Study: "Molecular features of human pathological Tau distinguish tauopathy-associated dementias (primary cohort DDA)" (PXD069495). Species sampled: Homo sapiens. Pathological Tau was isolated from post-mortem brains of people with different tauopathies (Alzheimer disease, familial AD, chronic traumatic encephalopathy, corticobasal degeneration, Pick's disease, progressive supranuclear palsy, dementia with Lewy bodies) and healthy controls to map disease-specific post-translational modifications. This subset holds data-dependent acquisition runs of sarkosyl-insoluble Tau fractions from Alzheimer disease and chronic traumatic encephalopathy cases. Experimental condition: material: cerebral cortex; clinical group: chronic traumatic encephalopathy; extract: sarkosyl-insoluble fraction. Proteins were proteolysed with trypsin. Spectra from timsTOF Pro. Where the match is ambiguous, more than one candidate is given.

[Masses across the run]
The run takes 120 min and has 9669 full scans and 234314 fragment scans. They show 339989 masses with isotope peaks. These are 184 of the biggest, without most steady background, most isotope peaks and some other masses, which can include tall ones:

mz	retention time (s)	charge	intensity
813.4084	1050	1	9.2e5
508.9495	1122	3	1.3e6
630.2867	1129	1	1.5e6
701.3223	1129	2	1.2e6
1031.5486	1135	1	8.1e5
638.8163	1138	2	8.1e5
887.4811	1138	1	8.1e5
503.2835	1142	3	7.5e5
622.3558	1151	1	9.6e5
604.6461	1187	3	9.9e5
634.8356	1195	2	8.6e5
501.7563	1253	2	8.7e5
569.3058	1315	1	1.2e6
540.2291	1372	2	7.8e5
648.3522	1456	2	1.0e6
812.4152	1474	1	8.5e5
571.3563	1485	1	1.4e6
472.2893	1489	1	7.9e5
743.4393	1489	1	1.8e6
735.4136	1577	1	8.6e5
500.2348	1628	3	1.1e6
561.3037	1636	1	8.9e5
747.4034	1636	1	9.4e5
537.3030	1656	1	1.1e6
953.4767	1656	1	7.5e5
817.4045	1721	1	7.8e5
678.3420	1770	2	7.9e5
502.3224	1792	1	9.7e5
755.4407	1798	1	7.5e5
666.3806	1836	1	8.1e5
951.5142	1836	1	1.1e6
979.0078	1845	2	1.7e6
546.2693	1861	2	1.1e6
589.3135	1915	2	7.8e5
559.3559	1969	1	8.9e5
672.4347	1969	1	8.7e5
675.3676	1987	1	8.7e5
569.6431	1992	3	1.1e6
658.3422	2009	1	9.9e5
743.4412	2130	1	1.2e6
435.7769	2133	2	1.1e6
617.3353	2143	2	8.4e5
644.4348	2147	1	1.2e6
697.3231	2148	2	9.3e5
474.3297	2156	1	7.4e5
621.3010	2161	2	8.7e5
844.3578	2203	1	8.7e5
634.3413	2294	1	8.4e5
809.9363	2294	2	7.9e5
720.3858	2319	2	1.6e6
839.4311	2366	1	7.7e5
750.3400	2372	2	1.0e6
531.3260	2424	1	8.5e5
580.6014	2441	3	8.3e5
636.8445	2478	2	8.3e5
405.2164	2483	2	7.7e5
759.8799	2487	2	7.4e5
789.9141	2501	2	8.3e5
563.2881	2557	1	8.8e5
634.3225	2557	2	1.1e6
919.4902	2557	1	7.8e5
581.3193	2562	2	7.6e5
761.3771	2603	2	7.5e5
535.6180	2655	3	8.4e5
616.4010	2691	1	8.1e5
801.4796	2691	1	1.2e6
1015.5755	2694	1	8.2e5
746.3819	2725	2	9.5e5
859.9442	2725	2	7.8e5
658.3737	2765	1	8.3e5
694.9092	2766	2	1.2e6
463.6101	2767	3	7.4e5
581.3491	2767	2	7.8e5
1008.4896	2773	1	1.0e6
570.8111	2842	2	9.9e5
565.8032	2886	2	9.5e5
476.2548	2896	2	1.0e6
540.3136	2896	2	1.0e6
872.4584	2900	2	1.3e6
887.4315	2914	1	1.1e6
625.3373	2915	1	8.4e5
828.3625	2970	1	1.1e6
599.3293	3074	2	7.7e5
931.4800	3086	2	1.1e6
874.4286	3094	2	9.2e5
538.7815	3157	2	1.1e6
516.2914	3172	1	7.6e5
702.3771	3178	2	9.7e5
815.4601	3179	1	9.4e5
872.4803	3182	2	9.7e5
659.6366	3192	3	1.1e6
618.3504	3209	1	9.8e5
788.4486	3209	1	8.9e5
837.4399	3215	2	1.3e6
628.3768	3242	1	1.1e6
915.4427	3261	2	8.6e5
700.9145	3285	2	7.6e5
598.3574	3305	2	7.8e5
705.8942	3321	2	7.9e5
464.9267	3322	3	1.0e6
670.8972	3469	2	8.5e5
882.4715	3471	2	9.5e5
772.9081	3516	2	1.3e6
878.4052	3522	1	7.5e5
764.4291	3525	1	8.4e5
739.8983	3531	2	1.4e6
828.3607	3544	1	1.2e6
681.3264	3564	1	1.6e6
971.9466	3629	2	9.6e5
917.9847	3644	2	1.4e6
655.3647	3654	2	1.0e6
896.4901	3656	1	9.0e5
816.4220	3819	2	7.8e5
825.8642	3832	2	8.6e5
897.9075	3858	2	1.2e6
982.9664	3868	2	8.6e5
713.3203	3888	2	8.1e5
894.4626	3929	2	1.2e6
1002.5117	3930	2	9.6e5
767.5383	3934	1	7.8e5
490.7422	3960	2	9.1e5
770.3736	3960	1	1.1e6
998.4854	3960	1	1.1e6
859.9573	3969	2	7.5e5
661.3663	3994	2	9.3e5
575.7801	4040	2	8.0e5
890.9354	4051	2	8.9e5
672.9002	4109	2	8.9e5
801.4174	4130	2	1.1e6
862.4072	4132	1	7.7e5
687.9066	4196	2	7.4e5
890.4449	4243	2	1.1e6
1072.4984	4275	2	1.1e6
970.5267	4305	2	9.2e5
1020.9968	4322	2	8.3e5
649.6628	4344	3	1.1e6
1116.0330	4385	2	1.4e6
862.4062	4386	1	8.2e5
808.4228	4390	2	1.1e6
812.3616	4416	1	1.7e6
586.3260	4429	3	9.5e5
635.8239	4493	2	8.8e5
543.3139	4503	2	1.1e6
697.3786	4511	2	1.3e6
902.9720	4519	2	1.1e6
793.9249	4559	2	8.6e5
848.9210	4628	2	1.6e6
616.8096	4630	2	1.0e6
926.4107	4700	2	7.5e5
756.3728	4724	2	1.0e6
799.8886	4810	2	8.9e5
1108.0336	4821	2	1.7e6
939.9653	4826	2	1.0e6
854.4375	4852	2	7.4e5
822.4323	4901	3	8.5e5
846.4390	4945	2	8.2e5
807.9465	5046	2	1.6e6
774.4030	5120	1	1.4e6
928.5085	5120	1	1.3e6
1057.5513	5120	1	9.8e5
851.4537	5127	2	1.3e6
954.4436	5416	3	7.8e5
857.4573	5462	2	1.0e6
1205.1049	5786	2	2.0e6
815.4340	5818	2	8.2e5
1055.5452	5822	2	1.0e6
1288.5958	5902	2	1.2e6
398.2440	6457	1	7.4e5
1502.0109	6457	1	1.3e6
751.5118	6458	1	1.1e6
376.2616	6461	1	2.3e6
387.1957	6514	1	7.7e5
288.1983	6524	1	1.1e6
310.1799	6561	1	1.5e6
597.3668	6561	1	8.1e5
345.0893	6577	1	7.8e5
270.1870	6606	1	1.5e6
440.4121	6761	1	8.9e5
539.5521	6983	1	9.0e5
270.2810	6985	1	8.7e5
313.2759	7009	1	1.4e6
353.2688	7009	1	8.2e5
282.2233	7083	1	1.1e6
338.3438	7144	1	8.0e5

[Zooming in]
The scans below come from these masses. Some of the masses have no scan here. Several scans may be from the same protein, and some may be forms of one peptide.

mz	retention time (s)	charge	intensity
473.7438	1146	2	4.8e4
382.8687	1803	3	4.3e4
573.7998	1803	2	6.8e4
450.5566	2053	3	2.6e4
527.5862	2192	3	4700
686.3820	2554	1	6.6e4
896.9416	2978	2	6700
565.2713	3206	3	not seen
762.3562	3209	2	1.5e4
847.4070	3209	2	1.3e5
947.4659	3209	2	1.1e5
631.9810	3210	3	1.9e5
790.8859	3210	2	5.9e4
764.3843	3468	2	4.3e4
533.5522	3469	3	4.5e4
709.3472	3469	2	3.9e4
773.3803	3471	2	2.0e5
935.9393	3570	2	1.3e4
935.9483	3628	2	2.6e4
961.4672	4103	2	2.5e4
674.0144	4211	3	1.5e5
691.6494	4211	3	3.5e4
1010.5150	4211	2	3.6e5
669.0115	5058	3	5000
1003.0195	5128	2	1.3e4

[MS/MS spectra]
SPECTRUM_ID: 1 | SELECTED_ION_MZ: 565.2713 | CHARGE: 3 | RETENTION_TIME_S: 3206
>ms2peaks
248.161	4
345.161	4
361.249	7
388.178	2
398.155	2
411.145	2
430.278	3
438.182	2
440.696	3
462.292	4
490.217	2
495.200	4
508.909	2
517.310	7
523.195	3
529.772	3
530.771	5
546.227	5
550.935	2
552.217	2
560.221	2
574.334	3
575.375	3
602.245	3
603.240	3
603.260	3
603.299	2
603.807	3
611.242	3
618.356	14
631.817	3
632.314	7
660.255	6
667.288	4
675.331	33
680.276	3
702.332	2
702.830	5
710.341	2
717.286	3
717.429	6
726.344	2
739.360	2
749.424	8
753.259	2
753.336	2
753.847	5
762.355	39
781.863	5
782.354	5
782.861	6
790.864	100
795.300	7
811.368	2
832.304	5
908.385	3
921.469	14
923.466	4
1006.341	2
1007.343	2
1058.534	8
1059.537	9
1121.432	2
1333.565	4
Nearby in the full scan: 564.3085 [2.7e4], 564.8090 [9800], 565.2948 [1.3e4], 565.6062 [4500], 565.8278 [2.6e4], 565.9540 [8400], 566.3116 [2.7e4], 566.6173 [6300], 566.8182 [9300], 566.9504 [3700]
Likeliest peptide: IGC[+71.0371]SGFHGDC[+71.0371]LTLTK (confidence 99%)
Protein: Proteasome subunit beta type-1 (PSMB1, P20618)
Marked peaks:
- 248.161: y2
- 345.161: b3
- 361.249: y3
- 462.292: y4
- 529.772: y9^2
- 560.221: b10^2
- 575.375: y5
- 603.299: y10^2
- 631.817: y11^2
- 667.288: b12^2
- 675.331: y12^2
- 749.424: y6
- 753.847: y13-NH3^2
- 762.355: y13^2
- 781.863: y14-H2O^2
- 782.354: y14-NH3^2
- 782.861: y14-NH3^2 M+1
- 790.864: y14^2
- 921.469: y8
- 1058.534: y9
- 1059.537: y9 M+1
- 1333.565: b12

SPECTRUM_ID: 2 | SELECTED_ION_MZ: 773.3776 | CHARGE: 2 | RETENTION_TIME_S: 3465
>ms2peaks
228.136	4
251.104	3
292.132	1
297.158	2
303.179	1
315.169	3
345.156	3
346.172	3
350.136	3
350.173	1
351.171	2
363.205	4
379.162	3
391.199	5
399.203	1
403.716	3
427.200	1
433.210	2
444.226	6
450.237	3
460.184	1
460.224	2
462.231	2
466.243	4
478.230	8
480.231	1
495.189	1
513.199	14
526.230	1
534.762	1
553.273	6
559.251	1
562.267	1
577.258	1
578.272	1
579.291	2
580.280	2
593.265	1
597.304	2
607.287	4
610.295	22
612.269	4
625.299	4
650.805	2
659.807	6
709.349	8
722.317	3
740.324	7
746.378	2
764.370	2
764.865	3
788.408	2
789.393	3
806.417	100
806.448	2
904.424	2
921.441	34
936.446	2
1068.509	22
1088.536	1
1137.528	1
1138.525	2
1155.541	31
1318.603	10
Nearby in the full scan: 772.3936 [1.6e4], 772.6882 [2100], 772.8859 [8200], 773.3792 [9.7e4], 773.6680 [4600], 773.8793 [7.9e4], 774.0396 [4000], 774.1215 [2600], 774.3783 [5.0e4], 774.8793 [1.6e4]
Likeliest peptide: GAVYSFDPVGSYQR (confidence 99%)
Protein: Proteasome subunit beta type-1 (PSMB1, P20618)
Marked peaks:
- 228.136: b3
- 251.104: internal YS
- 292.132: internal YQ
- 303.179: y2
- 350.136: internal SFD
- 350.173: internal VYS
- 363.205: a4
- 379.162: internal SYQ
- 391.199: b4
- 403.716: y7^2
- 450.237: a5
- 460.224: b5-H2O
- 466.243: y3
- 478.230: b5
- 513.199: internal YSFD
- 534.762: y9^2
- 553.273: y4
- 578.272: y10^2
- 593.265: y5-NH3
- 597.304: a6
- 607.287: b6-H2O
- 610.295: y5
- 625.299: b6
- 650.805: y11-H2O^2
- 659.807: y11^2
- 709.349: y12^2
- 722.317: b7-H2O
- 740.324: b7
- 764.370: prec-H2O^2
- 764.865: prec-NH3^2
- 788.408: y7-H2O
- 789.393: y7-NH3
- 806.417: y7
- 904.424: y8-NH3
- 921.441: y8
- 936.446: b9
- 1068.509: y9
- 1137.528: y10-H2O
- 1138.525: y10-NH3
- 1155.541: y10
- 1318.603: y11

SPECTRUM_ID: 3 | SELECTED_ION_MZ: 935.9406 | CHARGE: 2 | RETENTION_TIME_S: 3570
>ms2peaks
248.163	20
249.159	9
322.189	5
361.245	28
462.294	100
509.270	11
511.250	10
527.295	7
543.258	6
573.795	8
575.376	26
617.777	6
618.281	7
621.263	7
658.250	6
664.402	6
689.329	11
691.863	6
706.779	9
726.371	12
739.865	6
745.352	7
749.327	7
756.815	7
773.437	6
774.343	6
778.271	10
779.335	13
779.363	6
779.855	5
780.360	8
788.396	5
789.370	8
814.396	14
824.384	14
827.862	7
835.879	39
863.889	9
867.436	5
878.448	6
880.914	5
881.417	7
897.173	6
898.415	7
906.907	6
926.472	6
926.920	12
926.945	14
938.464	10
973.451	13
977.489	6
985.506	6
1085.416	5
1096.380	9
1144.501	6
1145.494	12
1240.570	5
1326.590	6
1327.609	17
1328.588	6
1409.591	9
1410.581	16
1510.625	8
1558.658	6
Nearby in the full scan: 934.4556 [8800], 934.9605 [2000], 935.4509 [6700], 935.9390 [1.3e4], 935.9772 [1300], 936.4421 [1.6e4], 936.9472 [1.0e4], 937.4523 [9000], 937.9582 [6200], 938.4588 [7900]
Compared with scan 1, this peptide measures about 177.07 Da heavier. The peaks in common include scan 1's y2, y3, y4 and y5. Moved by the same mass: that scan's b12 to 1510.625 (b14 here).
Likeliest peptide: TVIGC[+71.0371]SGFHGDC[+47.9847]LTLTK (confidence 90%)
Protein: Proteasome subunit beta type-1 (PSMB1, P20618)
Marked peaks:
- 248.163: y2
- 361.245: y3
- 462.294: y4
- 575.376: y5
- 689.329: b7
- 726.371: y6
- 779.335: y14^2
- 824.384: y7-NH3
- 835.879: y15^2
- 898.415: y8
- 926.920: prec-H2O^2
- 973.451: b9
- 1145.494: b11
- 1326.590: y12
- 1409.591: b13
- 1510.625: b14

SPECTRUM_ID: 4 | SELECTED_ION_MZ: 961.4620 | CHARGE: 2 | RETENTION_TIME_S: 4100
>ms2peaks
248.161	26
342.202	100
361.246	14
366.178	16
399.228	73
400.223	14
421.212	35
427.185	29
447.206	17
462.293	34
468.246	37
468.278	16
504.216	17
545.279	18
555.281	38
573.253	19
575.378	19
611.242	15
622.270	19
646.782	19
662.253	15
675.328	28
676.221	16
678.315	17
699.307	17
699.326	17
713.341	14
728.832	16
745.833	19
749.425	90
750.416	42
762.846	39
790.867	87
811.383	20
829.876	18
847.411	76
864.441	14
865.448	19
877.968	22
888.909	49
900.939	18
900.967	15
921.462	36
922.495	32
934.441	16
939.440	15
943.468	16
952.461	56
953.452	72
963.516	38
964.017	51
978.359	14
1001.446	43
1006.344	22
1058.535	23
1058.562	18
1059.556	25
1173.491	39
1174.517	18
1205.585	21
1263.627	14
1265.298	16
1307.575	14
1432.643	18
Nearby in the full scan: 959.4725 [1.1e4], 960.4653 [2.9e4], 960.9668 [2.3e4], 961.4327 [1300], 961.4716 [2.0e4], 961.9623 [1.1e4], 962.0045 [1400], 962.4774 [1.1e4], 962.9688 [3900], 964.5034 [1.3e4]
Against scan 3, the neutral mass is about 51.04 Da heavier. The peaks in common include that scan's y2, y3, y4 and y5.
Likeliest peptide: [+27.9949]-TVIGC[+71.0371]SGFHGDC[+71.0371]LTLTK (confidence 90%)
Protein: Proteasome subunit beta type-1 (PSMB1, P20618)
Marked peaks:
- 248.161: y2
- 342.202: b3
- 361.246: y3
- 399.228: b4
- 462.293: y4
- 504.216: internal DC[+71.0371]LT
- 575.378: y5
- 675.328: y12^2
- 699.307: b7-H2O
- 749.425: y6
- 790.867: y14^2
- 847.411: y15^2
- 864.441: y7
- 921.462: y8
- 952.461: prec-H2O^2
- 1001.446: b9
- 1058.535: y9
- 1173.491: b11
- 1205.585: y10

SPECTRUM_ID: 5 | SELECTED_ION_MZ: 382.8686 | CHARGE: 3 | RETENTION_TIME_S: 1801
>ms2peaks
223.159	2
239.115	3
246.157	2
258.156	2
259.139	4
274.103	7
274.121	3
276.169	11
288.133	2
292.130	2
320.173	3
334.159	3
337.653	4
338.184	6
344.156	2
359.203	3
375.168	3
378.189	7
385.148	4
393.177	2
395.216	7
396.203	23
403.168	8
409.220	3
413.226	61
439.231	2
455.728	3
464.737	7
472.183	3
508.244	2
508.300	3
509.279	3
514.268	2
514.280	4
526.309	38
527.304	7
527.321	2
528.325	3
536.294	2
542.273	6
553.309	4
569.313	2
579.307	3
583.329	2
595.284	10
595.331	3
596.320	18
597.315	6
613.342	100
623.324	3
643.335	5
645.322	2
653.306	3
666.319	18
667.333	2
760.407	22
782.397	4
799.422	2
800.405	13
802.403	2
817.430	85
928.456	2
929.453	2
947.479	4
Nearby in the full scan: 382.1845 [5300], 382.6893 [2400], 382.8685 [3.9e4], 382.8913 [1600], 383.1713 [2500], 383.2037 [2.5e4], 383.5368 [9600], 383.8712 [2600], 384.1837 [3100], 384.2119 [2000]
Likeliest peptide: LSEGFSIHTR (confidence 99%)
Protein: Proteasome subunit beta type-1 (PSMB1, P20618)
Marked peaks:
- 239.115: internal HT
- 258.156: y2-H2O
- 259.139: y2-NH3
- 274.103: internal SEG
- 274.121: internal GFS-H2O
- 276.169: y2
- 292.130: internal GFS
- 320.173: internal SIH-H2O
- 338.184: internal SIH
- 395.216: y3-H2O
- 396.203: y3-NH3
- 409.220: y7^2
- 413.226: y3
- 439.231: internal SIHT
- 464.737: y8-H2O^2
- 508.244: y9-H2O^2
- 508.300: y4-H2O
- 509.279: y4-NH3
- 526.309: y4
- 595.331: y5-H2O
- 596.320: y5-NH3
- 613.342: y5
- 760.407: y6
- 799.422: y7-H2O
- 800.405: y7-NH3
- 817.430: y7
- 928.456: y8-H2O
- 929.453: y8-NH3

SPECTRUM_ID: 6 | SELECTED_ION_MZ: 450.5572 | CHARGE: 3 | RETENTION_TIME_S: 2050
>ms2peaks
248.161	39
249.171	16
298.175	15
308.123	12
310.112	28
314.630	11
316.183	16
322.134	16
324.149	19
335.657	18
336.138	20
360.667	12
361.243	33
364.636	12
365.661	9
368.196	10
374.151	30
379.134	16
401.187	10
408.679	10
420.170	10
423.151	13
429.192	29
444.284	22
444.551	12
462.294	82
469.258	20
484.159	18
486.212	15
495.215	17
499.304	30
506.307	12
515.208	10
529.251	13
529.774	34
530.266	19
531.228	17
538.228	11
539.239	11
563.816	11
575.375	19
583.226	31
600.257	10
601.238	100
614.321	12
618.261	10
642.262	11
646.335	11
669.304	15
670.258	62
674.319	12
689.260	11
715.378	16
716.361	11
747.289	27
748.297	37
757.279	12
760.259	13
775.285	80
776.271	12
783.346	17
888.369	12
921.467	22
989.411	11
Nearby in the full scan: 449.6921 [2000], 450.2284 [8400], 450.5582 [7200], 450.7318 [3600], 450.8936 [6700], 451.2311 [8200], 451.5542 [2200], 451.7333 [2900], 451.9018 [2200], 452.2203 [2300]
Relative to scan 1, this peptide measures about 344.14 Da lighter. Shared peaks include that scan's y2, y3, y4, y5, y8 and y9^2. Moved by the same mass, divided by the ion's charge: scan 1's b12 to 989.411 (b9 here), b12^2 to 495.215 (b9^2 here).
Likeliest peptide: SGFHGDC[+71.0371]LTLTK (confidence 99%)
Protein: Proteasome subunit beta type-1 (PSMB1, P20618)
Marked peaks:
- 248.161: y2
- 361.243: y3
- 379.134: b7-H2O^2
- 429.192: b4
- 444.284: y4-H2O
- 444.551: prec-H2O^3
- 462.294: y4
- 486.212: b5
- 495.215: b9^2
- 529.774: y9^2
- 575.375: y5
- 583.226: b6-H2O
- 601.238: b6
- 747.289: a7
- 757.279: b7-H2O
- 775.285: b7
- 888.369: b8
- 921.467: y8
- 989.411: b9

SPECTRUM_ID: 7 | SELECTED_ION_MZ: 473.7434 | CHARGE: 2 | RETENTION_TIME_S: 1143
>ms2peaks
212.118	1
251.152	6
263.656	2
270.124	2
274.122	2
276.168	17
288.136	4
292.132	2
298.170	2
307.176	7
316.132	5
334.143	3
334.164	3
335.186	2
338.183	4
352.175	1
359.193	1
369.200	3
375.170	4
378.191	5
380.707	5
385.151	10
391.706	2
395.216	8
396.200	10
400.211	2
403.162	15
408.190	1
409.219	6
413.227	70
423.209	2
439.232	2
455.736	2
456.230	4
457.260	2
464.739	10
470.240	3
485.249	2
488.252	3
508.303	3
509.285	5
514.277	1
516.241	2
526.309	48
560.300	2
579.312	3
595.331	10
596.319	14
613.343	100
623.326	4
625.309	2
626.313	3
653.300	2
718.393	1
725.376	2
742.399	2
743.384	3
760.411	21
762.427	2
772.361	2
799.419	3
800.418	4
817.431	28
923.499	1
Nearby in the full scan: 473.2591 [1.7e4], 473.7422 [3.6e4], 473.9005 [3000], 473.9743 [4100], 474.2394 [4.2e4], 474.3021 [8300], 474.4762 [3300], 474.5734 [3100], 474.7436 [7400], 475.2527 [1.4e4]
Compared with scan 5, the neutral mass is about 200.11 Da lighter. Shared peaks include that scan's y2, y3, y4, y5, y6, y7 and y7^2.
Likeliest peptide: EGFSIHTR (confidence 99%)
Protein: Proteasome subunit beta type-1 (PSMB1, P20618)
Marked peaks:
- 251.152: internal IH
- 263.656: y4^2
- 276.168: y2
- 292.132: internal GFS
- 298.170: y5-H2O^2
- 307.176: y5^2
- 316.132: b3-H2O
- 334.143: b3
- 338.183: internal SIH
- 380.707: y6^2
- 395.216: y3-H2O
- 396.200: y3-NH3
- 400.211: y7-H2O^2
- 403.162: b4-H2O
- 409.219: y7^2
- 413.227: y3
- 439.232: internal SIHT
- 464.739: prec-H2O^2
- 485.249: internal FSIH
- 508.303: y4-H2O
- 509.285: y4-NH3
- 516.241: b5-H2O
- 526.309: y4
- 595.331: y5-H2O
- 596.319: y5-NH3
- 613.343: y5
- 653.300: b6-H2O
- 742.399: y6-H2O
- 743.384: y6-NH3
- 760.411: y6
- 772.361: b7
- 799.419: y7-H2O
- 800.418: y7-NH3
- 817.431: y7

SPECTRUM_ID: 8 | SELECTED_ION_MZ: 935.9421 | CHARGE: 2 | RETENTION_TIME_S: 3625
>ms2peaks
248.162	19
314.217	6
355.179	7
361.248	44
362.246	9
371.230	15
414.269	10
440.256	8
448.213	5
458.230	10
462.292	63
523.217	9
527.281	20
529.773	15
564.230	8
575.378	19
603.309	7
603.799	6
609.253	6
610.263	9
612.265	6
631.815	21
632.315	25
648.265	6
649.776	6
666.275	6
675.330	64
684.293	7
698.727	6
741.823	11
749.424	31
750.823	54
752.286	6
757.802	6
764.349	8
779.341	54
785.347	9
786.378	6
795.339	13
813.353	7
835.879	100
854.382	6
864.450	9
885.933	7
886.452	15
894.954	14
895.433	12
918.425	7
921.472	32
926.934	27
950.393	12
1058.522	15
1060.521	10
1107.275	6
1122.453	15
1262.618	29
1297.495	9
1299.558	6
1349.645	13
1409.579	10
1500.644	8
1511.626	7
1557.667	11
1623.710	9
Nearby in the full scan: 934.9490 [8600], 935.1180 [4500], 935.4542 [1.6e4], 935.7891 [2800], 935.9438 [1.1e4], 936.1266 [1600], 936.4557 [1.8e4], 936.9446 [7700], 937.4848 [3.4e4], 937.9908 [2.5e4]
Same precursor as scan 3. A modification may sit on another residue here, which would move the fragments between the two sites. Shared peaks include scan 3's b13, y2, y3, y4, y5, y14^2 and y15^2.
Likeliest peptide: TVIGC[+47.9847]SGFHGDC[+71.0371]LTLTK (confidence 90%)
Protein: Proteasome subunit beta type-1 (PSMB1, P20618)
Marked peaks:
- 248.162: y2
- 361.248: y3
- 371.230: b4
- 462.292: y4
- 529.773: y9^2
- 575.378: y5
- 603.309: y10^2
- 609.253: b6
- 631.815: y11^2
- 632.315: y11^2 M+1
- 648.265: b7-H2O
- 666.275: b7
- 675.330: y12^2
- 741.823: y13-H2O^2
- 749.424: y6
- 750.823: y13^2
- 779.341: y14^2
- 785.347: a8
- 795.339: b8-H2O
- 813.353: b8
- 835.879: y15^2
- 864.450: y7
- 921.472: y8
- 926.934: prec-H2O^2
- 950.393: b9
- 1058.522: y9
- 1122.453: b11
- 1262.618: y11
- 1349.645: y12
- 1409.579: b13
- 1500.644: y13
- 1557.667: y14
- 1623.710: b15

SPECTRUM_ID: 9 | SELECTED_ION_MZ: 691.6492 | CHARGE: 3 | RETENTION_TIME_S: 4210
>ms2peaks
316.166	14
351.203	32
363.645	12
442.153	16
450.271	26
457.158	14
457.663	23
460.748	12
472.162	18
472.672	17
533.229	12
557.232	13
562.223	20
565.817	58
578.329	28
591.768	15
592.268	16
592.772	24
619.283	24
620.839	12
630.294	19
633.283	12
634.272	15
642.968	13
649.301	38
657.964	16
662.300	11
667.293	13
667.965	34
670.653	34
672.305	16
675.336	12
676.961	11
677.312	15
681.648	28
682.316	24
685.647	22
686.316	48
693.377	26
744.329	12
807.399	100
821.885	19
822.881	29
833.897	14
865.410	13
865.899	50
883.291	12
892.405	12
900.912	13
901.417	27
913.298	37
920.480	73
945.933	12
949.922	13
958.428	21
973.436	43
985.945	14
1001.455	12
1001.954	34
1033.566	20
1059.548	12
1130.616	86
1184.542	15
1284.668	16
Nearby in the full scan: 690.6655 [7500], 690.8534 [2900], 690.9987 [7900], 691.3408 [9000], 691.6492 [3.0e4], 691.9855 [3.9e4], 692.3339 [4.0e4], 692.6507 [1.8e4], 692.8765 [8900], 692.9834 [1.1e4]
Likeliest peptide: none found

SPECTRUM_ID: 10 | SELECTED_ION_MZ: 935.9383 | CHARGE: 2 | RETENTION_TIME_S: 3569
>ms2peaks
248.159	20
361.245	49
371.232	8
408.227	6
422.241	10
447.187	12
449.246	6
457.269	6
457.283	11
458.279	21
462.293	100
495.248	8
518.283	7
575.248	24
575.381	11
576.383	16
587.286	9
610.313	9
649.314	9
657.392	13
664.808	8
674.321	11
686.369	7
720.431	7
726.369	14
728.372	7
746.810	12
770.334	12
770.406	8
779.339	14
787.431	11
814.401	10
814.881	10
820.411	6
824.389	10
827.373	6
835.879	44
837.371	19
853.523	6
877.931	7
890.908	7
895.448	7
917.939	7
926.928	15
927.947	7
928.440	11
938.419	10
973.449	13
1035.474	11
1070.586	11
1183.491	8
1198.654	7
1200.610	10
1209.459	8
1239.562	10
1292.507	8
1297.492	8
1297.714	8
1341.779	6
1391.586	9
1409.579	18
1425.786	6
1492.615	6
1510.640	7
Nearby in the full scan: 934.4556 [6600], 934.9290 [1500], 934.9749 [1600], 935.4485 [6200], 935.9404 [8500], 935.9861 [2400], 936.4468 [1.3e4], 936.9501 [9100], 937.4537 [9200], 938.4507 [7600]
The same precursor as scan 3 and at about the same time. Shared peaks include that scan's b14, y2, y3, y4, y5, y6, y14^2 and y15^2.
Likeliest peptide: TVIGC[+71.0371]SGFHGDC[+47.9847]LTLTK (confidence 90%)
Protein: Proteasome subunit beta type-1 (PSMB1, P20618)
Marked peaks:
- 248.159: y2
- 361.245: y3
- 371.232: b4
- 462.293: y4
- 575.381: y5
- 726.369: y6
- 746.810: b14-H2O^2
- 770.334: y14-H2O^2
- 779.339: y14^2
- 827.373: y15-NH3^2
- 835.879: y15^2
- 926.928: prec-H2O^2
- 973.449: b9
- 1035.474: y9
- 1239.562: y11
- 1391.586: b13-H2O
- 1409.579: b13
- 1492.615: b14-H2O
- 1510.640: b14

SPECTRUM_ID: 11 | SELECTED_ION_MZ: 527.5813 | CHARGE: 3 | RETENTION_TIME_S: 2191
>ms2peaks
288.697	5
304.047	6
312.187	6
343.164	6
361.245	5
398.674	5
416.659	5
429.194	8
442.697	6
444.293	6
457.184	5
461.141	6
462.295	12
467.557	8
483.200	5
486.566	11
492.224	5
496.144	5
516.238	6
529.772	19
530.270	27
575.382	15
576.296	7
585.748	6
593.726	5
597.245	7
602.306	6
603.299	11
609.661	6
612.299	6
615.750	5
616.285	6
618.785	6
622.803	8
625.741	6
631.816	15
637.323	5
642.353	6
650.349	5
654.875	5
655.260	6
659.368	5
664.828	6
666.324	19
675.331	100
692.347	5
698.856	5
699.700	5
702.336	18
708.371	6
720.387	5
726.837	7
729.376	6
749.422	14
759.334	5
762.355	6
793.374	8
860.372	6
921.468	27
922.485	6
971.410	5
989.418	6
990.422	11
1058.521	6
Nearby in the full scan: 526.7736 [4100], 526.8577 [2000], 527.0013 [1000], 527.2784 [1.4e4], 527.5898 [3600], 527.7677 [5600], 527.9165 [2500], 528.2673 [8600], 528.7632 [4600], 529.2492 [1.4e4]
Relative to scan 1, the neutral mass is about 113.07 Da lighter. The peaks in common include that scan's y6, y8, y9, y9^2, y10^2, y11^2, y12^2 and y13^2.
Likeliest peptide: GC[+71.0371]SGFHGDC[+71.0371]LTLTK (confidence 99%)
Protein: Proteasome subunit beta type-1 (PSMB1, P20618)
Marked peaks:
- 361.245: y3
- 416.659: b8^2
- 457.184: internal FHGD
- 462.295: y4
- 529.772: y9^2
- 575.382: y5
- 603.299: y10^2
- 622.803: y11-H2O^2
- 631.816: y11^2
- 666.324: y12-H2O^2
- 675.331: y12^2
- 749.422: y6
- 762.355: y13^2
- 921.468: y8
- 1058.521: y9

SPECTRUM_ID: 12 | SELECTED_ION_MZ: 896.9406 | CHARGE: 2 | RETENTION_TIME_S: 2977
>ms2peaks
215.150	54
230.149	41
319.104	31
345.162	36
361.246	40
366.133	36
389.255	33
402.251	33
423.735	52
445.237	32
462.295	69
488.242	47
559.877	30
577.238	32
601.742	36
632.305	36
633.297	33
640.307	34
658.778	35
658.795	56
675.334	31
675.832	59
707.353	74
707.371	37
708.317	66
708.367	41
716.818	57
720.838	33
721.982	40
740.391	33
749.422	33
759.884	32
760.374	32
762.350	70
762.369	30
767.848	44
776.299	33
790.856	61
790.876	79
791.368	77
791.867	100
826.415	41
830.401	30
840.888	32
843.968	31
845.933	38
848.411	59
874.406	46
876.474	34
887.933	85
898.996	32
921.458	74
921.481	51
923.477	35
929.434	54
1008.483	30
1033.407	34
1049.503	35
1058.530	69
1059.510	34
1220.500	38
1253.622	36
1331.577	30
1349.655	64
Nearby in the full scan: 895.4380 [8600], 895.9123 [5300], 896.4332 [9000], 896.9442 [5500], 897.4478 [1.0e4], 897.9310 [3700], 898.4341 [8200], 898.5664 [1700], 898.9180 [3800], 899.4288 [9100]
Compared with scan 1, this peptide measures about 99.07 Da heavier. Recurring here: scan 1's y3, y4, y6, y8, y9, y12^2, y13^2 and y14^2. Shifted by that mass, divided by the ion's charge: that scan's b12^2 to 716.818 (b13^2 here).
Likeliest peptide: VIGC[+71.0371]SGFHGDC[+71.0371]LTLTK (confidence 99%)
Protein: Proteasome subunit beta type-1 (PSMB1, P20618)
Marked peaks:
- 230.149: y2-H2O
- 345.162: internal IGC[+71.0371]
- 361.246: y3
- 462.295: y4
- 675.334: y12^2
- 716.818: b13^2
- 749.422: y6
- 762.350: y13^2
- 790.856: y14^2
- 887.933: prec-H2O^2
- 921.481: y8
- 929.434: b9
- 1058.530: y9
- 1331.577: b12
- 1349.655: y12

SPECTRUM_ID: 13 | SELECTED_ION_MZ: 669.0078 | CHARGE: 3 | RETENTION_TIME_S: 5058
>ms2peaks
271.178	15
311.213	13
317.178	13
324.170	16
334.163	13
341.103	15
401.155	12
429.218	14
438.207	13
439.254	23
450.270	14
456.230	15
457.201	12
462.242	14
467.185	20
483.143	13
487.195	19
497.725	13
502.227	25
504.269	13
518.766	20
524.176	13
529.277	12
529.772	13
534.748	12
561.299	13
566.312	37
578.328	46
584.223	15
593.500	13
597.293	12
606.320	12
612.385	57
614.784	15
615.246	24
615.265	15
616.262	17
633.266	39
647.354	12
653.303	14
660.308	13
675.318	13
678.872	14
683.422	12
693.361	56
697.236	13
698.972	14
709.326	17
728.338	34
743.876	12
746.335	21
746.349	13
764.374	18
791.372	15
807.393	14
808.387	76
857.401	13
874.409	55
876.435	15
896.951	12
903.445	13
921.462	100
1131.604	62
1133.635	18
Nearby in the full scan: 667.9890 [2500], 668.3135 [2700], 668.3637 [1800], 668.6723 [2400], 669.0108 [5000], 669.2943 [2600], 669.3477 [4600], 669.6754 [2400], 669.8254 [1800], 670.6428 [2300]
Likeliest peptide: AGGSASAMLQPLLDN[+0.9840]QVGFK (confidence 85%); another sequence or form (confidence 15%)
Protein: Proteasome subunit beta type-1 (PSMB1, P20618)
Marked peaks:
- 439.254: internal PLLD
- 450.270: y4
- 502.227: b7
- 561.299: y5-NH3
- 566.312: y10^2
- 578.328: y5
- 615.246: b8-H2O
- 633.266: b8
- 693.361: y6
- 728.338: b9-H2O
- 743.876: y13-NH3^2
- 746.349: b9
- 791.372: y7-NH3
- 808.387: y7
- 874.409: b10
- 903.445: y8-H2O
- 921.462: y8
- 1131.604: y10

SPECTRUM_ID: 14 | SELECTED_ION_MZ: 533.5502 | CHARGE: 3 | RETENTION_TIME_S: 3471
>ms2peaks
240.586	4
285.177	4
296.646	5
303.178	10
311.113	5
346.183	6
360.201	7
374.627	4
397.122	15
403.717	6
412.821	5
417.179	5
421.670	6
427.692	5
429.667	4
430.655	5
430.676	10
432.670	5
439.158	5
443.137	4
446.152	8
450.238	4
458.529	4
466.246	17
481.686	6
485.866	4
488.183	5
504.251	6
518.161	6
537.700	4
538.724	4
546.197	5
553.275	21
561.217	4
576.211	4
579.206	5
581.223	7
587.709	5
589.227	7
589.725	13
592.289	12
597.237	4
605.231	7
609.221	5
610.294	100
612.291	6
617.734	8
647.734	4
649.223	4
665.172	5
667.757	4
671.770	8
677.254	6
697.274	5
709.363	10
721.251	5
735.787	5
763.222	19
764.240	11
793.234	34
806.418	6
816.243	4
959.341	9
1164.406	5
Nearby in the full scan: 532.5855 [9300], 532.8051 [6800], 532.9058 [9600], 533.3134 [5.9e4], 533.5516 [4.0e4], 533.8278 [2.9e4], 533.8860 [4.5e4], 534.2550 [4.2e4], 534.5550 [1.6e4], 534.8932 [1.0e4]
Against scan 2, this peptide measures about 52.89 Da heavier. Recurring here: scan 2's y2, y3, y4, y5, y7 and y7^2. Moved by the same mass, divided by the ion's charge: that scan's y9^2 to 561.217, y12^2 to 735.787.
Likeliest peptide: GAVYSFDPVGSYQR, carrying an iron(III) ion in place of three protons (+52.911 Da) at an undetermined site (confidence 90%)
Protein: Proteasome subunit beta type-1 (PSMB1, P20618)
Marked peaks:
- 296.646: y5-H2O^2
- 303.178: y2
- 346.183: y6-H2O^2
- 403.717: y7^2
- 466.246: y3
- 553.275: y4
- 561.217: y9^2
- 592.289: y5-H2O
- 610.294: y5
- 677.254: y11-H2O^2
- 709.363: y6
- 735.787: y12^2
- 793.234: b7
- 806.418: y7

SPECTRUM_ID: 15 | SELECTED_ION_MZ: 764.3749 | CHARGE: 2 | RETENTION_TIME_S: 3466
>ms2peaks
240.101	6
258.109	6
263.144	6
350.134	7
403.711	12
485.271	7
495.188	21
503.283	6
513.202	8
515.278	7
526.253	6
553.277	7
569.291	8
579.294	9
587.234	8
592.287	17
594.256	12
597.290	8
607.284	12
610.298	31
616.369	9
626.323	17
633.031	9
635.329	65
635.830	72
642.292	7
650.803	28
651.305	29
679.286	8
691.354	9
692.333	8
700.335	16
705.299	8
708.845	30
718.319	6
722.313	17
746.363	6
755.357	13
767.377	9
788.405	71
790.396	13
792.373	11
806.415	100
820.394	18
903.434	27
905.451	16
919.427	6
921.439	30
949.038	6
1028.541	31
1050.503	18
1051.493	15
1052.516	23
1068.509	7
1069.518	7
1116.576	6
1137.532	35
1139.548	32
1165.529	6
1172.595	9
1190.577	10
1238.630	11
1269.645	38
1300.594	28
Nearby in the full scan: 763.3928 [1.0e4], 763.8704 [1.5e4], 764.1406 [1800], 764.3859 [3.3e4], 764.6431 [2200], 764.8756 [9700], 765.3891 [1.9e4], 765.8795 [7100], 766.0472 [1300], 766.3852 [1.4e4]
Likeliest peptide: GAVYS[-18.0106]FDPVGSYQR (confidence 50%); GAVYSFD[-18.0106]PVGSYQR (confidence 40%); another sequence or form (confidence 10%)
Protein: Proteasome subunit beta type-1 (PSMB1, P20618)
Marked peaks, taking the likeliest candidate:
- 403.711: y7^2
- 495.188: internal YS[-18.0106]FD
- 553.277: y4
- 579.294: a6
- 592.287: y5-H2O
- 607.284: b6
- 610.298: y5
- 642.292: y11-NH3^2
- 650.803: y11^2
- 651.305: y11^2 M+1
- 691.354: y6-H2O
- 692.333: y6-NH3
- 700.335: y12^2
- 722.313: b7
- 755.357: prec-H2O^2
- 788.405: y7-H2O
- 806.415: y7
- 903.434: y8-H2O
- 921.439: y8
- 1050.503: y9-H2O
- 1051.493: y9-NH3
- 1068.509: y9
- 1069.518: y9 M+1
- 1137.532: y10
- 1300.594: y11

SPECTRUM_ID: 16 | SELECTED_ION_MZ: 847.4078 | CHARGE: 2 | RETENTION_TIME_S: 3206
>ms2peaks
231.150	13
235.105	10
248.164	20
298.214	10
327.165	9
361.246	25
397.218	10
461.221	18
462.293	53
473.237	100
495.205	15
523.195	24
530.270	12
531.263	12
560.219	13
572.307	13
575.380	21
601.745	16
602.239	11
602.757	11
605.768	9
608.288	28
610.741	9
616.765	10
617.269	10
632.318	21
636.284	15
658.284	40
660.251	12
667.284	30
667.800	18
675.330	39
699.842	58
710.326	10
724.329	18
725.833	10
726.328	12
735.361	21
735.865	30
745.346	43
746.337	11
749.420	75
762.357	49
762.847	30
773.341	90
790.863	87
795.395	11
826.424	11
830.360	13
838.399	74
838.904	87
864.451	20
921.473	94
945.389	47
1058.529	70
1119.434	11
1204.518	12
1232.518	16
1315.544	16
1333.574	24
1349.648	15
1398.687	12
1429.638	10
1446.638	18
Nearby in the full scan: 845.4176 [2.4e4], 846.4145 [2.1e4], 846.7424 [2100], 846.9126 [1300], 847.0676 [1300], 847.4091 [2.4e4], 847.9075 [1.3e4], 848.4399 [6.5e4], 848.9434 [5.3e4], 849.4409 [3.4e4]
The same neutral mass as scan 1, at another charge and at about the same time. Shared peaks include scan 1's y4, y5, y6, y8, y9, y12^2, y13^2 and y14^2.
Likeliest peptide: IGC[+71.0371]SGFHGDC[+71.0371]LTLTK (confidence 99%)
Protein: Proteasome subunit beta type-1 (PSMB1, P20618)
Marked peaks:
- 248.164: y2
- 361.246: y3
- 462.293: y4
- 560.219: b10^2
- 575.380: y5
- 608.288: a6
- 616.765: b11^2
- 617.269: b11^2 M+1
- 636.284: b6
- 658.284: b12-H2O^2
- 667.284: b12^2
- 675.330: y12^2
- 745.346: a7
- 749.420: y6
- 762.357: y13^2
- 773.341: b7
- 790.863: y14^2
- 830.360: b8
- 838.399: prec-H2O^2
- 838.904: prec-NH3^2
- 864.451: y7
- 921.473: y8
- 945.389: b9
- 1058.529: y9
- 1119.434: b10
- 1204.518: a11
- 1232.518: b11
- 1315.544: b12-H2O
- 1333.574: b12
- 1349.648: y12
- 1446.638: b13

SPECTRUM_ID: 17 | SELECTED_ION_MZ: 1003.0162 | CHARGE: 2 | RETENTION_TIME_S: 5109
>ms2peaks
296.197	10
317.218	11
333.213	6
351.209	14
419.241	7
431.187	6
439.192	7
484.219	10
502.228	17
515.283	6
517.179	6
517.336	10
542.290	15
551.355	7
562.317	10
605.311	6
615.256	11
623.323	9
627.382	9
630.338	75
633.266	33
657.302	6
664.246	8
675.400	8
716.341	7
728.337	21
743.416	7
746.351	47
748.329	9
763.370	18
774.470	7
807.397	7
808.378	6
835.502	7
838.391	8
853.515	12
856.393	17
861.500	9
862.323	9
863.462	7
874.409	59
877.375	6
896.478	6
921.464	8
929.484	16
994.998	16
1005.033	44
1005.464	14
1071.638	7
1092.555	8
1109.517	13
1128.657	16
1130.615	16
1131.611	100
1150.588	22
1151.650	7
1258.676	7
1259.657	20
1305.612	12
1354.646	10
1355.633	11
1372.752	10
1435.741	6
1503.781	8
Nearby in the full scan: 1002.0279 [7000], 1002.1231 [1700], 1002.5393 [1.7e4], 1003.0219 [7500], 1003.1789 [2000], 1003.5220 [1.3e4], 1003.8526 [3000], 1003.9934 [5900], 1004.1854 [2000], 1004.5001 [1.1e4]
Same neutral mass as scan 13, at another charge. The peaks in common include scan 13's b7, b8, b9, b10, y7, y8 and y10.
Likeliest peptide: AGGSASAMLQPLLDN[+0.9840]QVGFK (confidence 70%); AGGSASAMLQPLLDNQ[+0.9840]VGFK (confidence 10%); another sequence or form (confidence 20%)
Protein: Proteasome subunit beta type-1 (PSMB1, P20618), if the peptide is right
Marked peaks, taking the likeliest candidate:
- 351.209: y3
- 431.187: b6
- 484.219: b7-H2O
- 502.228: b7
- 615.256: b8-H2O
- 630.338: y11^2
- 633.266: b8
- 728.337: b9-H2O
- 746.351: b9
- 808.378: y7
- 856.393: b10-H2O
- 874.409: b10
- 921.464: y8
- 1131.611: y10
- 1259.657: y11
- 1372.752: y12
- 1503.781: y13

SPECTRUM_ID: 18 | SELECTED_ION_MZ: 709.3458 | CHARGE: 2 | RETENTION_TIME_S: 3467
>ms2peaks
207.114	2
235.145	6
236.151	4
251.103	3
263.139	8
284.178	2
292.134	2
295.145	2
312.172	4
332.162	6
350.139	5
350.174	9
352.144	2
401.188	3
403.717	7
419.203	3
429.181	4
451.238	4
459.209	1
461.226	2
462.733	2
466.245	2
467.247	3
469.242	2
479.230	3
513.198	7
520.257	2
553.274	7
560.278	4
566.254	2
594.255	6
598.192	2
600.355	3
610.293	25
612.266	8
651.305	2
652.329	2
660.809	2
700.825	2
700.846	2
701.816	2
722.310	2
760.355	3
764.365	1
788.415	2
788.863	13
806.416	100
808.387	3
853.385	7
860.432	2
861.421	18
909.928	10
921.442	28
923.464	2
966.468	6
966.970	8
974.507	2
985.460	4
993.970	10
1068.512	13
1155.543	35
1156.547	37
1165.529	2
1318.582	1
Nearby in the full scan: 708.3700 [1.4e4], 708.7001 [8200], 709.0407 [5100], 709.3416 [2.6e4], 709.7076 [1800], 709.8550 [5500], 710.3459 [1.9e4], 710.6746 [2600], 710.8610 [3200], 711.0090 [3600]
Relative to scan 2, this peptide measures about 128.06 Da lighter. Shared peaks include scan 2's y3, y4, y5, y7, y7^2, y8, y9 and y10. Shifted by that mass: that scan's b4 to 263.139 (b2 here), b5 to 350.174 (b3 here), b7 to 612.266 (b5 here), b9 to 808.387 (b7 here).
Likeliest peptide: VYSFDPVGSYQR (confidence 99%)
Protein: Proteasome subunit beta type-1 (PSMB1, P20618)
Marked peaks:
- 235.145: a2
- 251.103: internal YS
- 263.139: b2
- 332.162: b3-H2O
- 350.174: b3
- 403.717: y7^2
- 461.226: y8^2
- 466.245: y3
- 479.230: b4-H2O
- 513.198: internal YSFD
- 553.274: y4
- 594.255: b5-H2O
- 610.293: y5
- 612.266: b5
- 700.825: prec-NH3^2
- 788.415: y7-H2O
- 806.416: y7
- 808.387: b7
- 921.442: y8
- 1068.512: y9
- 1155.543: y10
- 1156.547: y10 M+1

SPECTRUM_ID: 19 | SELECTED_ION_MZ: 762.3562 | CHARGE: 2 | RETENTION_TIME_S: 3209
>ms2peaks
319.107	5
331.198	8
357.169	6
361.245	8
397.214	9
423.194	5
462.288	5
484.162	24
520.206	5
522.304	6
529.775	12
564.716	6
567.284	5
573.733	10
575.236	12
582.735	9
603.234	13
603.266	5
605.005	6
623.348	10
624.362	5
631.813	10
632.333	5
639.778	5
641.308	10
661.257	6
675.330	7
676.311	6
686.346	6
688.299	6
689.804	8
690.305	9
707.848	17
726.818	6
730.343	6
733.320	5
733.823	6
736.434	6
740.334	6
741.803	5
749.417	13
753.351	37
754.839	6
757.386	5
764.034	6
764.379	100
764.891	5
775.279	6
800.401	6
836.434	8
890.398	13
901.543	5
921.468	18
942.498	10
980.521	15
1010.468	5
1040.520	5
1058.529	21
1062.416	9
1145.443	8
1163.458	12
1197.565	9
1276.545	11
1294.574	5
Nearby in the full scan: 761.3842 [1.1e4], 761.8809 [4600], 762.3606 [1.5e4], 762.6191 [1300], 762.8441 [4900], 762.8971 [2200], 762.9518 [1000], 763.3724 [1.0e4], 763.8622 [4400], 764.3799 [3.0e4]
Against scan 11, the neutral mass is about 57.02 Da lighter. The peaks in common include scan 11's y3, y4, y6, y8, y9, y9^2, y11^2 and y12^2.
Likeliest peptide: C[+71.0371]SGFHGDC[+71.0371]LTLTK (confidence 99%)
Protein: Proteasome subunit beta type-1 (PSMB1, P20618)
Marked peaks:
- 319.107: b3
- 361.245: y3
- 462.288: y4
- 484.162: internal HGDC[+71.0371]
- 529.775: y9^2
- 575.236: a5
- 603.234: b5
- 631.813: y11^2
- 675.330: y12^2
- 749.417: y6
- 753.351: prec-H2O^2
- 775.279: b7
- 921.468: y8
- 1040.520: y9-H2O
- 1058.529: y9
- 1062.416: b9
- 1145.443: b10-H2O
- 1163.458: b10
- 1276.545: b11

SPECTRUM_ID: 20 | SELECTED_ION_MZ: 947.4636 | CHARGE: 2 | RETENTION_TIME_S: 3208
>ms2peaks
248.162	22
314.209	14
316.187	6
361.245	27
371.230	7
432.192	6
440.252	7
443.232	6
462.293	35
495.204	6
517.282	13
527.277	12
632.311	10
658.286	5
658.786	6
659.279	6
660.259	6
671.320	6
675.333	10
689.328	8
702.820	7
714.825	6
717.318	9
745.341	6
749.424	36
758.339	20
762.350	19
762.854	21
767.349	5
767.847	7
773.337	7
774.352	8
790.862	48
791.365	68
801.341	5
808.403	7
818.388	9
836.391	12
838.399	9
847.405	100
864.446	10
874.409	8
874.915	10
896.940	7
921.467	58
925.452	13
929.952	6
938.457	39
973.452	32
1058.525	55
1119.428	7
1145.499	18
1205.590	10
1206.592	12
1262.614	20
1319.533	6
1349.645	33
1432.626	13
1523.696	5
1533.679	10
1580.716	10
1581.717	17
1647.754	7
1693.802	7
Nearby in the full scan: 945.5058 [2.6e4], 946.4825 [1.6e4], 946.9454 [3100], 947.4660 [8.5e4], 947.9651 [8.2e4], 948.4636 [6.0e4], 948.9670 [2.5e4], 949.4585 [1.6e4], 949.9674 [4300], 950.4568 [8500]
Compared with scan 8, the neutral mass is about 23.04 Da heavier. The peaks in common include that scan's y4, y6, y7, y8, y9, y11, y12 and y12^2. Moved by the same mass: scan 8's b6 to 632.311, b7 to 689.328, b8 to 836.391, b9 to 973.452, b11 to 1145.499.
Likeliest peptide: TVIGC[+71.0371]SGFHGDC[+71.0371]LTLTK (confidence 99%)
Protein: Proteasome subunit beta type-1 (PSMB1, P20618)
Marked peaks:
- 248.162: y2
- 314.209: b3
- 316.187: internal TLT
- 361.245: y3
- 371.230: b4
- 432.192: internal IGC[+71.0371]S
- 462.293: y4
- 632.311: b6
- 671.320: b7-H2O
- 675.333: y12^2
- 689.328: b7
- 749.424: y6
- 758.339: b14-H2O^2
- 762.350: y13^2
- 762.854: y13^2 M+1
- 767.349: b14^2
- 767.847: b14^2 M+1
- 790.862: y14^2
- 791.365: y14^2 M+1
- 808.403: a8
- 818.388: b8-H2O
- 836.391: b8
- 838.399: y15-H2O^2
- 847.405: y15^2
- 864.446: y7
- 874.409: b16^2
- 874.915: b16^2 M+1
- 896.940: y16^2
- 921.467: y8
- 938.457: prec-H2O^2
- 973.452: b9
- 1058.525: y9
- 1145.499: b11
- 1205.590: y10
- 1206.592: y10 M+1
- 1262.614: y11
- 1319.533: b12
- 1349.645: y12
- 1432.626: b13
- 1523.696: y13
- 1533.679: b14
- 1580.716: y14
- 1581.717: y14 M+1
- 1693.802: y15

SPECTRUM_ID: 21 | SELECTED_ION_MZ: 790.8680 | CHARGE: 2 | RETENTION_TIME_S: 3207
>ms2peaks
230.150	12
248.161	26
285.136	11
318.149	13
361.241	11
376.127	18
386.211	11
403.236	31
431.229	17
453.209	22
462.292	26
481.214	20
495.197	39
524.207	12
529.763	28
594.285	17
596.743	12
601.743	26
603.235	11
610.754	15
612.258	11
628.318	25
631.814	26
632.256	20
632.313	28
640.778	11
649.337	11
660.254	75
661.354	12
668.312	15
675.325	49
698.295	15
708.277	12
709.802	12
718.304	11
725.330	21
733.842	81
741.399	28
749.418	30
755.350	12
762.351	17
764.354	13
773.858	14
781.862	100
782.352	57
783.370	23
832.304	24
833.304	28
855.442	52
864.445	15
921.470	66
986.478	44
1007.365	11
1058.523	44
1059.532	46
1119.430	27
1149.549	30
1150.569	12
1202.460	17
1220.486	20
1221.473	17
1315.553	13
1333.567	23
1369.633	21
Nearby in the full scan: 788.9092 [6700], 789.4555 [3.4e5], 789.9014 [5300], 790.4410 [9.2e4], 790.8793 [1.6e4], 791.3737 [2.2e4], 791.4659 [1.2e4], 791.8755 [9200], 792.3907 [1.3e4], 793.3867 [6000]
The same neutral mass as scan 11, in a different charge state, but 17 min later. Recurring here: that scan's y4, y6, y8, y9, y9^2, y11^2, y12^2 and y13^2.
Likeliest peptide: GC[+71.0371]SGFHGDC[+71.0371]LTLTK (confidence 99%)
Protein: Proteasome subunit beta type-1 (PSMB1, P20618)
Marked peaks:
- 230.150: y2-H2O
- 248.161: y2
- 285.136: internal FH
- 361.241: y3
- 376.127: b4
- 462.292: y4
- 529.763: y9^2
- 601.743: b11-H2O^2
- 610.754: b11^2
- 631.814: y11^2
- 632.256: a6
- 632.313: y11^2 M+1
- 660.254: b6
- 675.325: y12^2
- 749.418: y6
- 762.351: y13^2
- 781.862: prec-H2O^2
- 782.352: prec-NH3^2
- 832.304: b8
- 864.445: y7
- 921.470: y8
- 1058.523: y9
- 1059.532: y9 M+1
- 1119.430: b10
- 1202.460: b11-H2O
- 1220.486: b11
- 1315.553: b12-H2O
- 1333.567: b12

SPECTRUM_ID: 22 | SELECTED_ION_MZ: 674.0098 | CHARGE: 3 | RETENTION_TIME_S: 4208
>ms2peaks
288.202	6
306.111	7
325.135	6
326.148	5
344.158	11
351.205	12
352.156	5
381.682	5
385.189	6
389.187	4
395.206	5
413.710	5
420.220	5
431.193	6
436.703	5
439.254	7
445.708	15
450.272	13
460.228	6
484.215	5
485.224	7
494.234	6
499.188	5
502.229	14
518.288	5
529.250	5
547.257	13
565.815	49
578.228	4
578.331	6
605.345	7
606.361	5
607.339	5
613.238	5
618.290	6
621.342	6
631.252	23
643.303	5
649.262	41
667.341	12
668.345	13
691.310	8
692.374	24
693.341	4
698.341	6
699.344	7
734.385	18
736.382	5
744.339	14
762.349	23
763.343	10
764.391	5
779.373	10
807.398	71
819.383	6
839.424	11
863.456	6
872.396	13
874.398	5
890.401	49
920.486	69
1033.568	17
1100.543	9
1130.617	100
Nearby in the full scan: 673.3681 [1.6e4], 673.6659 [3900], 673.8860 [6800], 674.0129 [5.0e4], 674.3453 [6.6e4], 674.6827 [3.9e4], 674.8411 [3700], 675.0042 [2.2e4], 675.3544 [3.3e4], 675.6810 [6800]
Against scan 13, the neutral mass is about 15.01 Da heavier. Shared peaks include scan 13's b7, y4 and y5.
Likeliest peptide: AGGSASAM[+15.9949]LQPLLDNQVGFK (confidence 99%)
Protein: Proteasome subunit beta type-1 (PSMB1, P20618)
Marked peaks:
- 306.111: internal SAM[+15.9949]
- 326.148: b5-H2O
- 344.158: b5
- 351.205: y3
- 389.187: internal M[+15.9949]LQ
- 431.193: b6
- 439.254: internal PLLD
- 450.272: y4
- 484.215: b7-H2O
- 502.229: b7
- 565.815: y10^2
- 578.331: y5
- 631.252: b8-H2O
- 649.262: b8
- 668.345: prec-NH3^3
- 692.374: y6
- 744.339: b9-H2O
- 762.349: b9
- 807.398: y7
- 872.396: b10-H2O
- 890.401: b10
- 920.486: y8
- 1033.568: y9
- 1100.543: b12
- 1130.617: y10

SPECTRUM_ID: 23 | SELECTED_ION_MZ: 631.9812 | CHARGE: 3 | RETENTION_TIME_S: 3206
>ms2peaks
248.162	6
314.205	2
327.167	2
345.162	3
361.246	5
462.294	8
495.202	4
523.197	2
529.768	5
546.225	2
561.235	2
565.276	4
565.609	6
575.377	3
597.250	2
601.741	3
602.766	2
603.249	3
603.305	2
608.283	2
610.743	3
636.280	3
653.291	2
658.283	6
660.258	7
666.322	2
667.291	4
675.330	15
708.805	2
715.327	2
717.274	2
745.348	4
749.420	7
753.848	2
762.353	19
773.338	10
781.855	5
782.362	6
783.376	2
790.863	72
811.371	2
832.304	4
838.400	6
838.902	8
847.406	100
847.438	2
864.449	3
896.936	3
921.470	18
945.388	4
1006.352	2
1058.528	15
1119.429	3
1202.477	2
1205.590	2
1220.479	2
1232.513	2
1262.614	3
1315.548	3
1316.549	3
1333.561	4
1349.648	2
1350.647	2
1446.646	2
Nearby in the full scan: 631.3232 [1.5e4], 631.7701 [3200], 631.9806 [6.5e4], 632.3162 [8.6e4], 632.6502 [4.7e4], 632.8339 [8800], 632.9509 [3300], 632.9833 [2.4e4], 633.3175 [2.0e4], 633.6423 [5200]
The same neutral mass as scan 20, in a different charge state and at about the same time. Recurring here: scan 20's y10, y11, y12, y12^2, y13^2, y14^2, y15^2 and y16^2.
Likeliest peptide: TVIGC[+71.0371]SGFHGDC[+71.0371]LTLTK (confidence 99%)
Protein: Proteasome subunit beta type-1 (PSMB1, P20618)
Marked peaks:
- 248.162: y2
- 314.205: b3
- 345.162: internal IGC[+71.0371]
- 361.246: y3
- 462.294: y4
- 529.768: y9^2
- 565.276: y15^3
- 565.609: y15^3 M+1
- 575.377: y5
- 603.305: y10^2
- 666.322: y12-H2O^2
- 675.330: y12^2
- 749.420: y6
- 753.848: y13-NH3^2
- 762.353: y13^2
- 781.855: y14-H2O^2
- 782.362: y14-NH3^2
- 790.863: y14^2
- 838.400: y15-H2O^2
- 838.902: y15-NH3^2
- 847.406: y15^2
- 864.449: y7
- 896.936: y16^2
- 921.470: y8
- 1058.528: y9
- 1205.590: y10
- 1262.614: y11
- 1349.648: y12
- 1350.647: y12 M+1

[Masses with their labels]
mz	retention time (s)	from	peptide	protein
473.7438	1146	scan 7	EGFSIHTR	PSMB1
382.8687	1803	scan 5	LSEGFSIHTR	PSMB1
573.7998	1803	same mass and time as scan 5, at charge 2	LSEGFSIHTR	PSMB1
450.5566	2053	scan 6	SGFHGDC[+71.0371]LTLTK	PSMB1
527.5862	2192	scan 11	GC[+71.0371]SGFHGDC[+71.0371]LTLTK	PSMB1
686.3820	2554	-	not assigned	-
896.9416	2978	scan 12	VIGC[+71.0371]SGFHGDC[+71.0371]LTLTK	PSMB1
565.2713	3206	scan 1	IGC[+71.0371]SGFHGDC[+71.0371]LTLTK	PSMB1
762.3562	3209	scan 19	C[+71.0371]SGFHGDC[+71.0371]LTLTK	PSMB1
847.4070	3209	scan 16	IGC[+71.0371]SGFHGDC[+71.0371]LTLTK	PSMB1
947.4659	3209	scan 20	TVIGC[+71.0371]SGFHGDC[+71.0371]LTLTK	PSMB1
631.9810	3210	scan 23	TVIGC[+71.0371]SGFHGDC[+71.0371]LTLTK	PSMB1
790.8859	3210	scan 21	GC[+71.0371]SGFHGDC[+71.0371]LTLTK	PSMB1
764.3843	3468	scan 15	GAVYS[-18.0106]FDPVGSYQR (site uncertain)	PSMB1
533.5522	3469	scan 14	GAVYSFDPVGSYQR and an iron(III) ion in place of three protons (+52.911 Da), position not fixed by the fragments	PSMB1
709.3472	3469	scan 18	VYSFDPVGSYQR	PSMB1
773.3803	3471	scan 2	GAVYSFDPVGSYQR	PSMB1
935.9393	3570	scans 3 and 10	TVIGC[+71.0371]SGFHGDC[+47.9847]LTLTK	PSMB1
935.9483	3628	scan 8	TVIGC[+47.9847]SGFHGDC[+71.0371]LTLTK	PSMB1
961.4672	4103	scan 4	[+27.9949]-TVIGC[+71.0371]SGFHGDC[+71.0371]LTLTK	PSMB1
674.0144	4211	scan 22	AGGSASAM[+15.9949]LQPLLDNQVGFK	PSMB1
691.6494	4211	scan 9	not assigned	-
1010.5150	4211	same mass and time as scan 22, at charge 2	AGGSASAM[+15.9949]LQPLLDNQVGFK	PSMB1
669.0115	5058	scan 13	AGGSASAMLQPLLDN[+0.9840]QVGFK	PSMB1
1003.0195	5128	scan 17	AGGSASAMLQPLLDN[+0.9840]QVGFK (uncertain)	PSMB1, if the peptide is right

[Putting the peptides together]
- Scans 1, 2, 3, 4, 5, 6, 7, 8, 10, 11, 12, 13, 14, 15, 16, 18, 19, 20, 21, 22 and 23: 11 peptides of Proteasome subunit beta type-1 (PSMB1, P20618). These scans cover residues 57-66, 78-94, 147-160 and 165-184 of its 241 residues. Scan 17 may belong here too.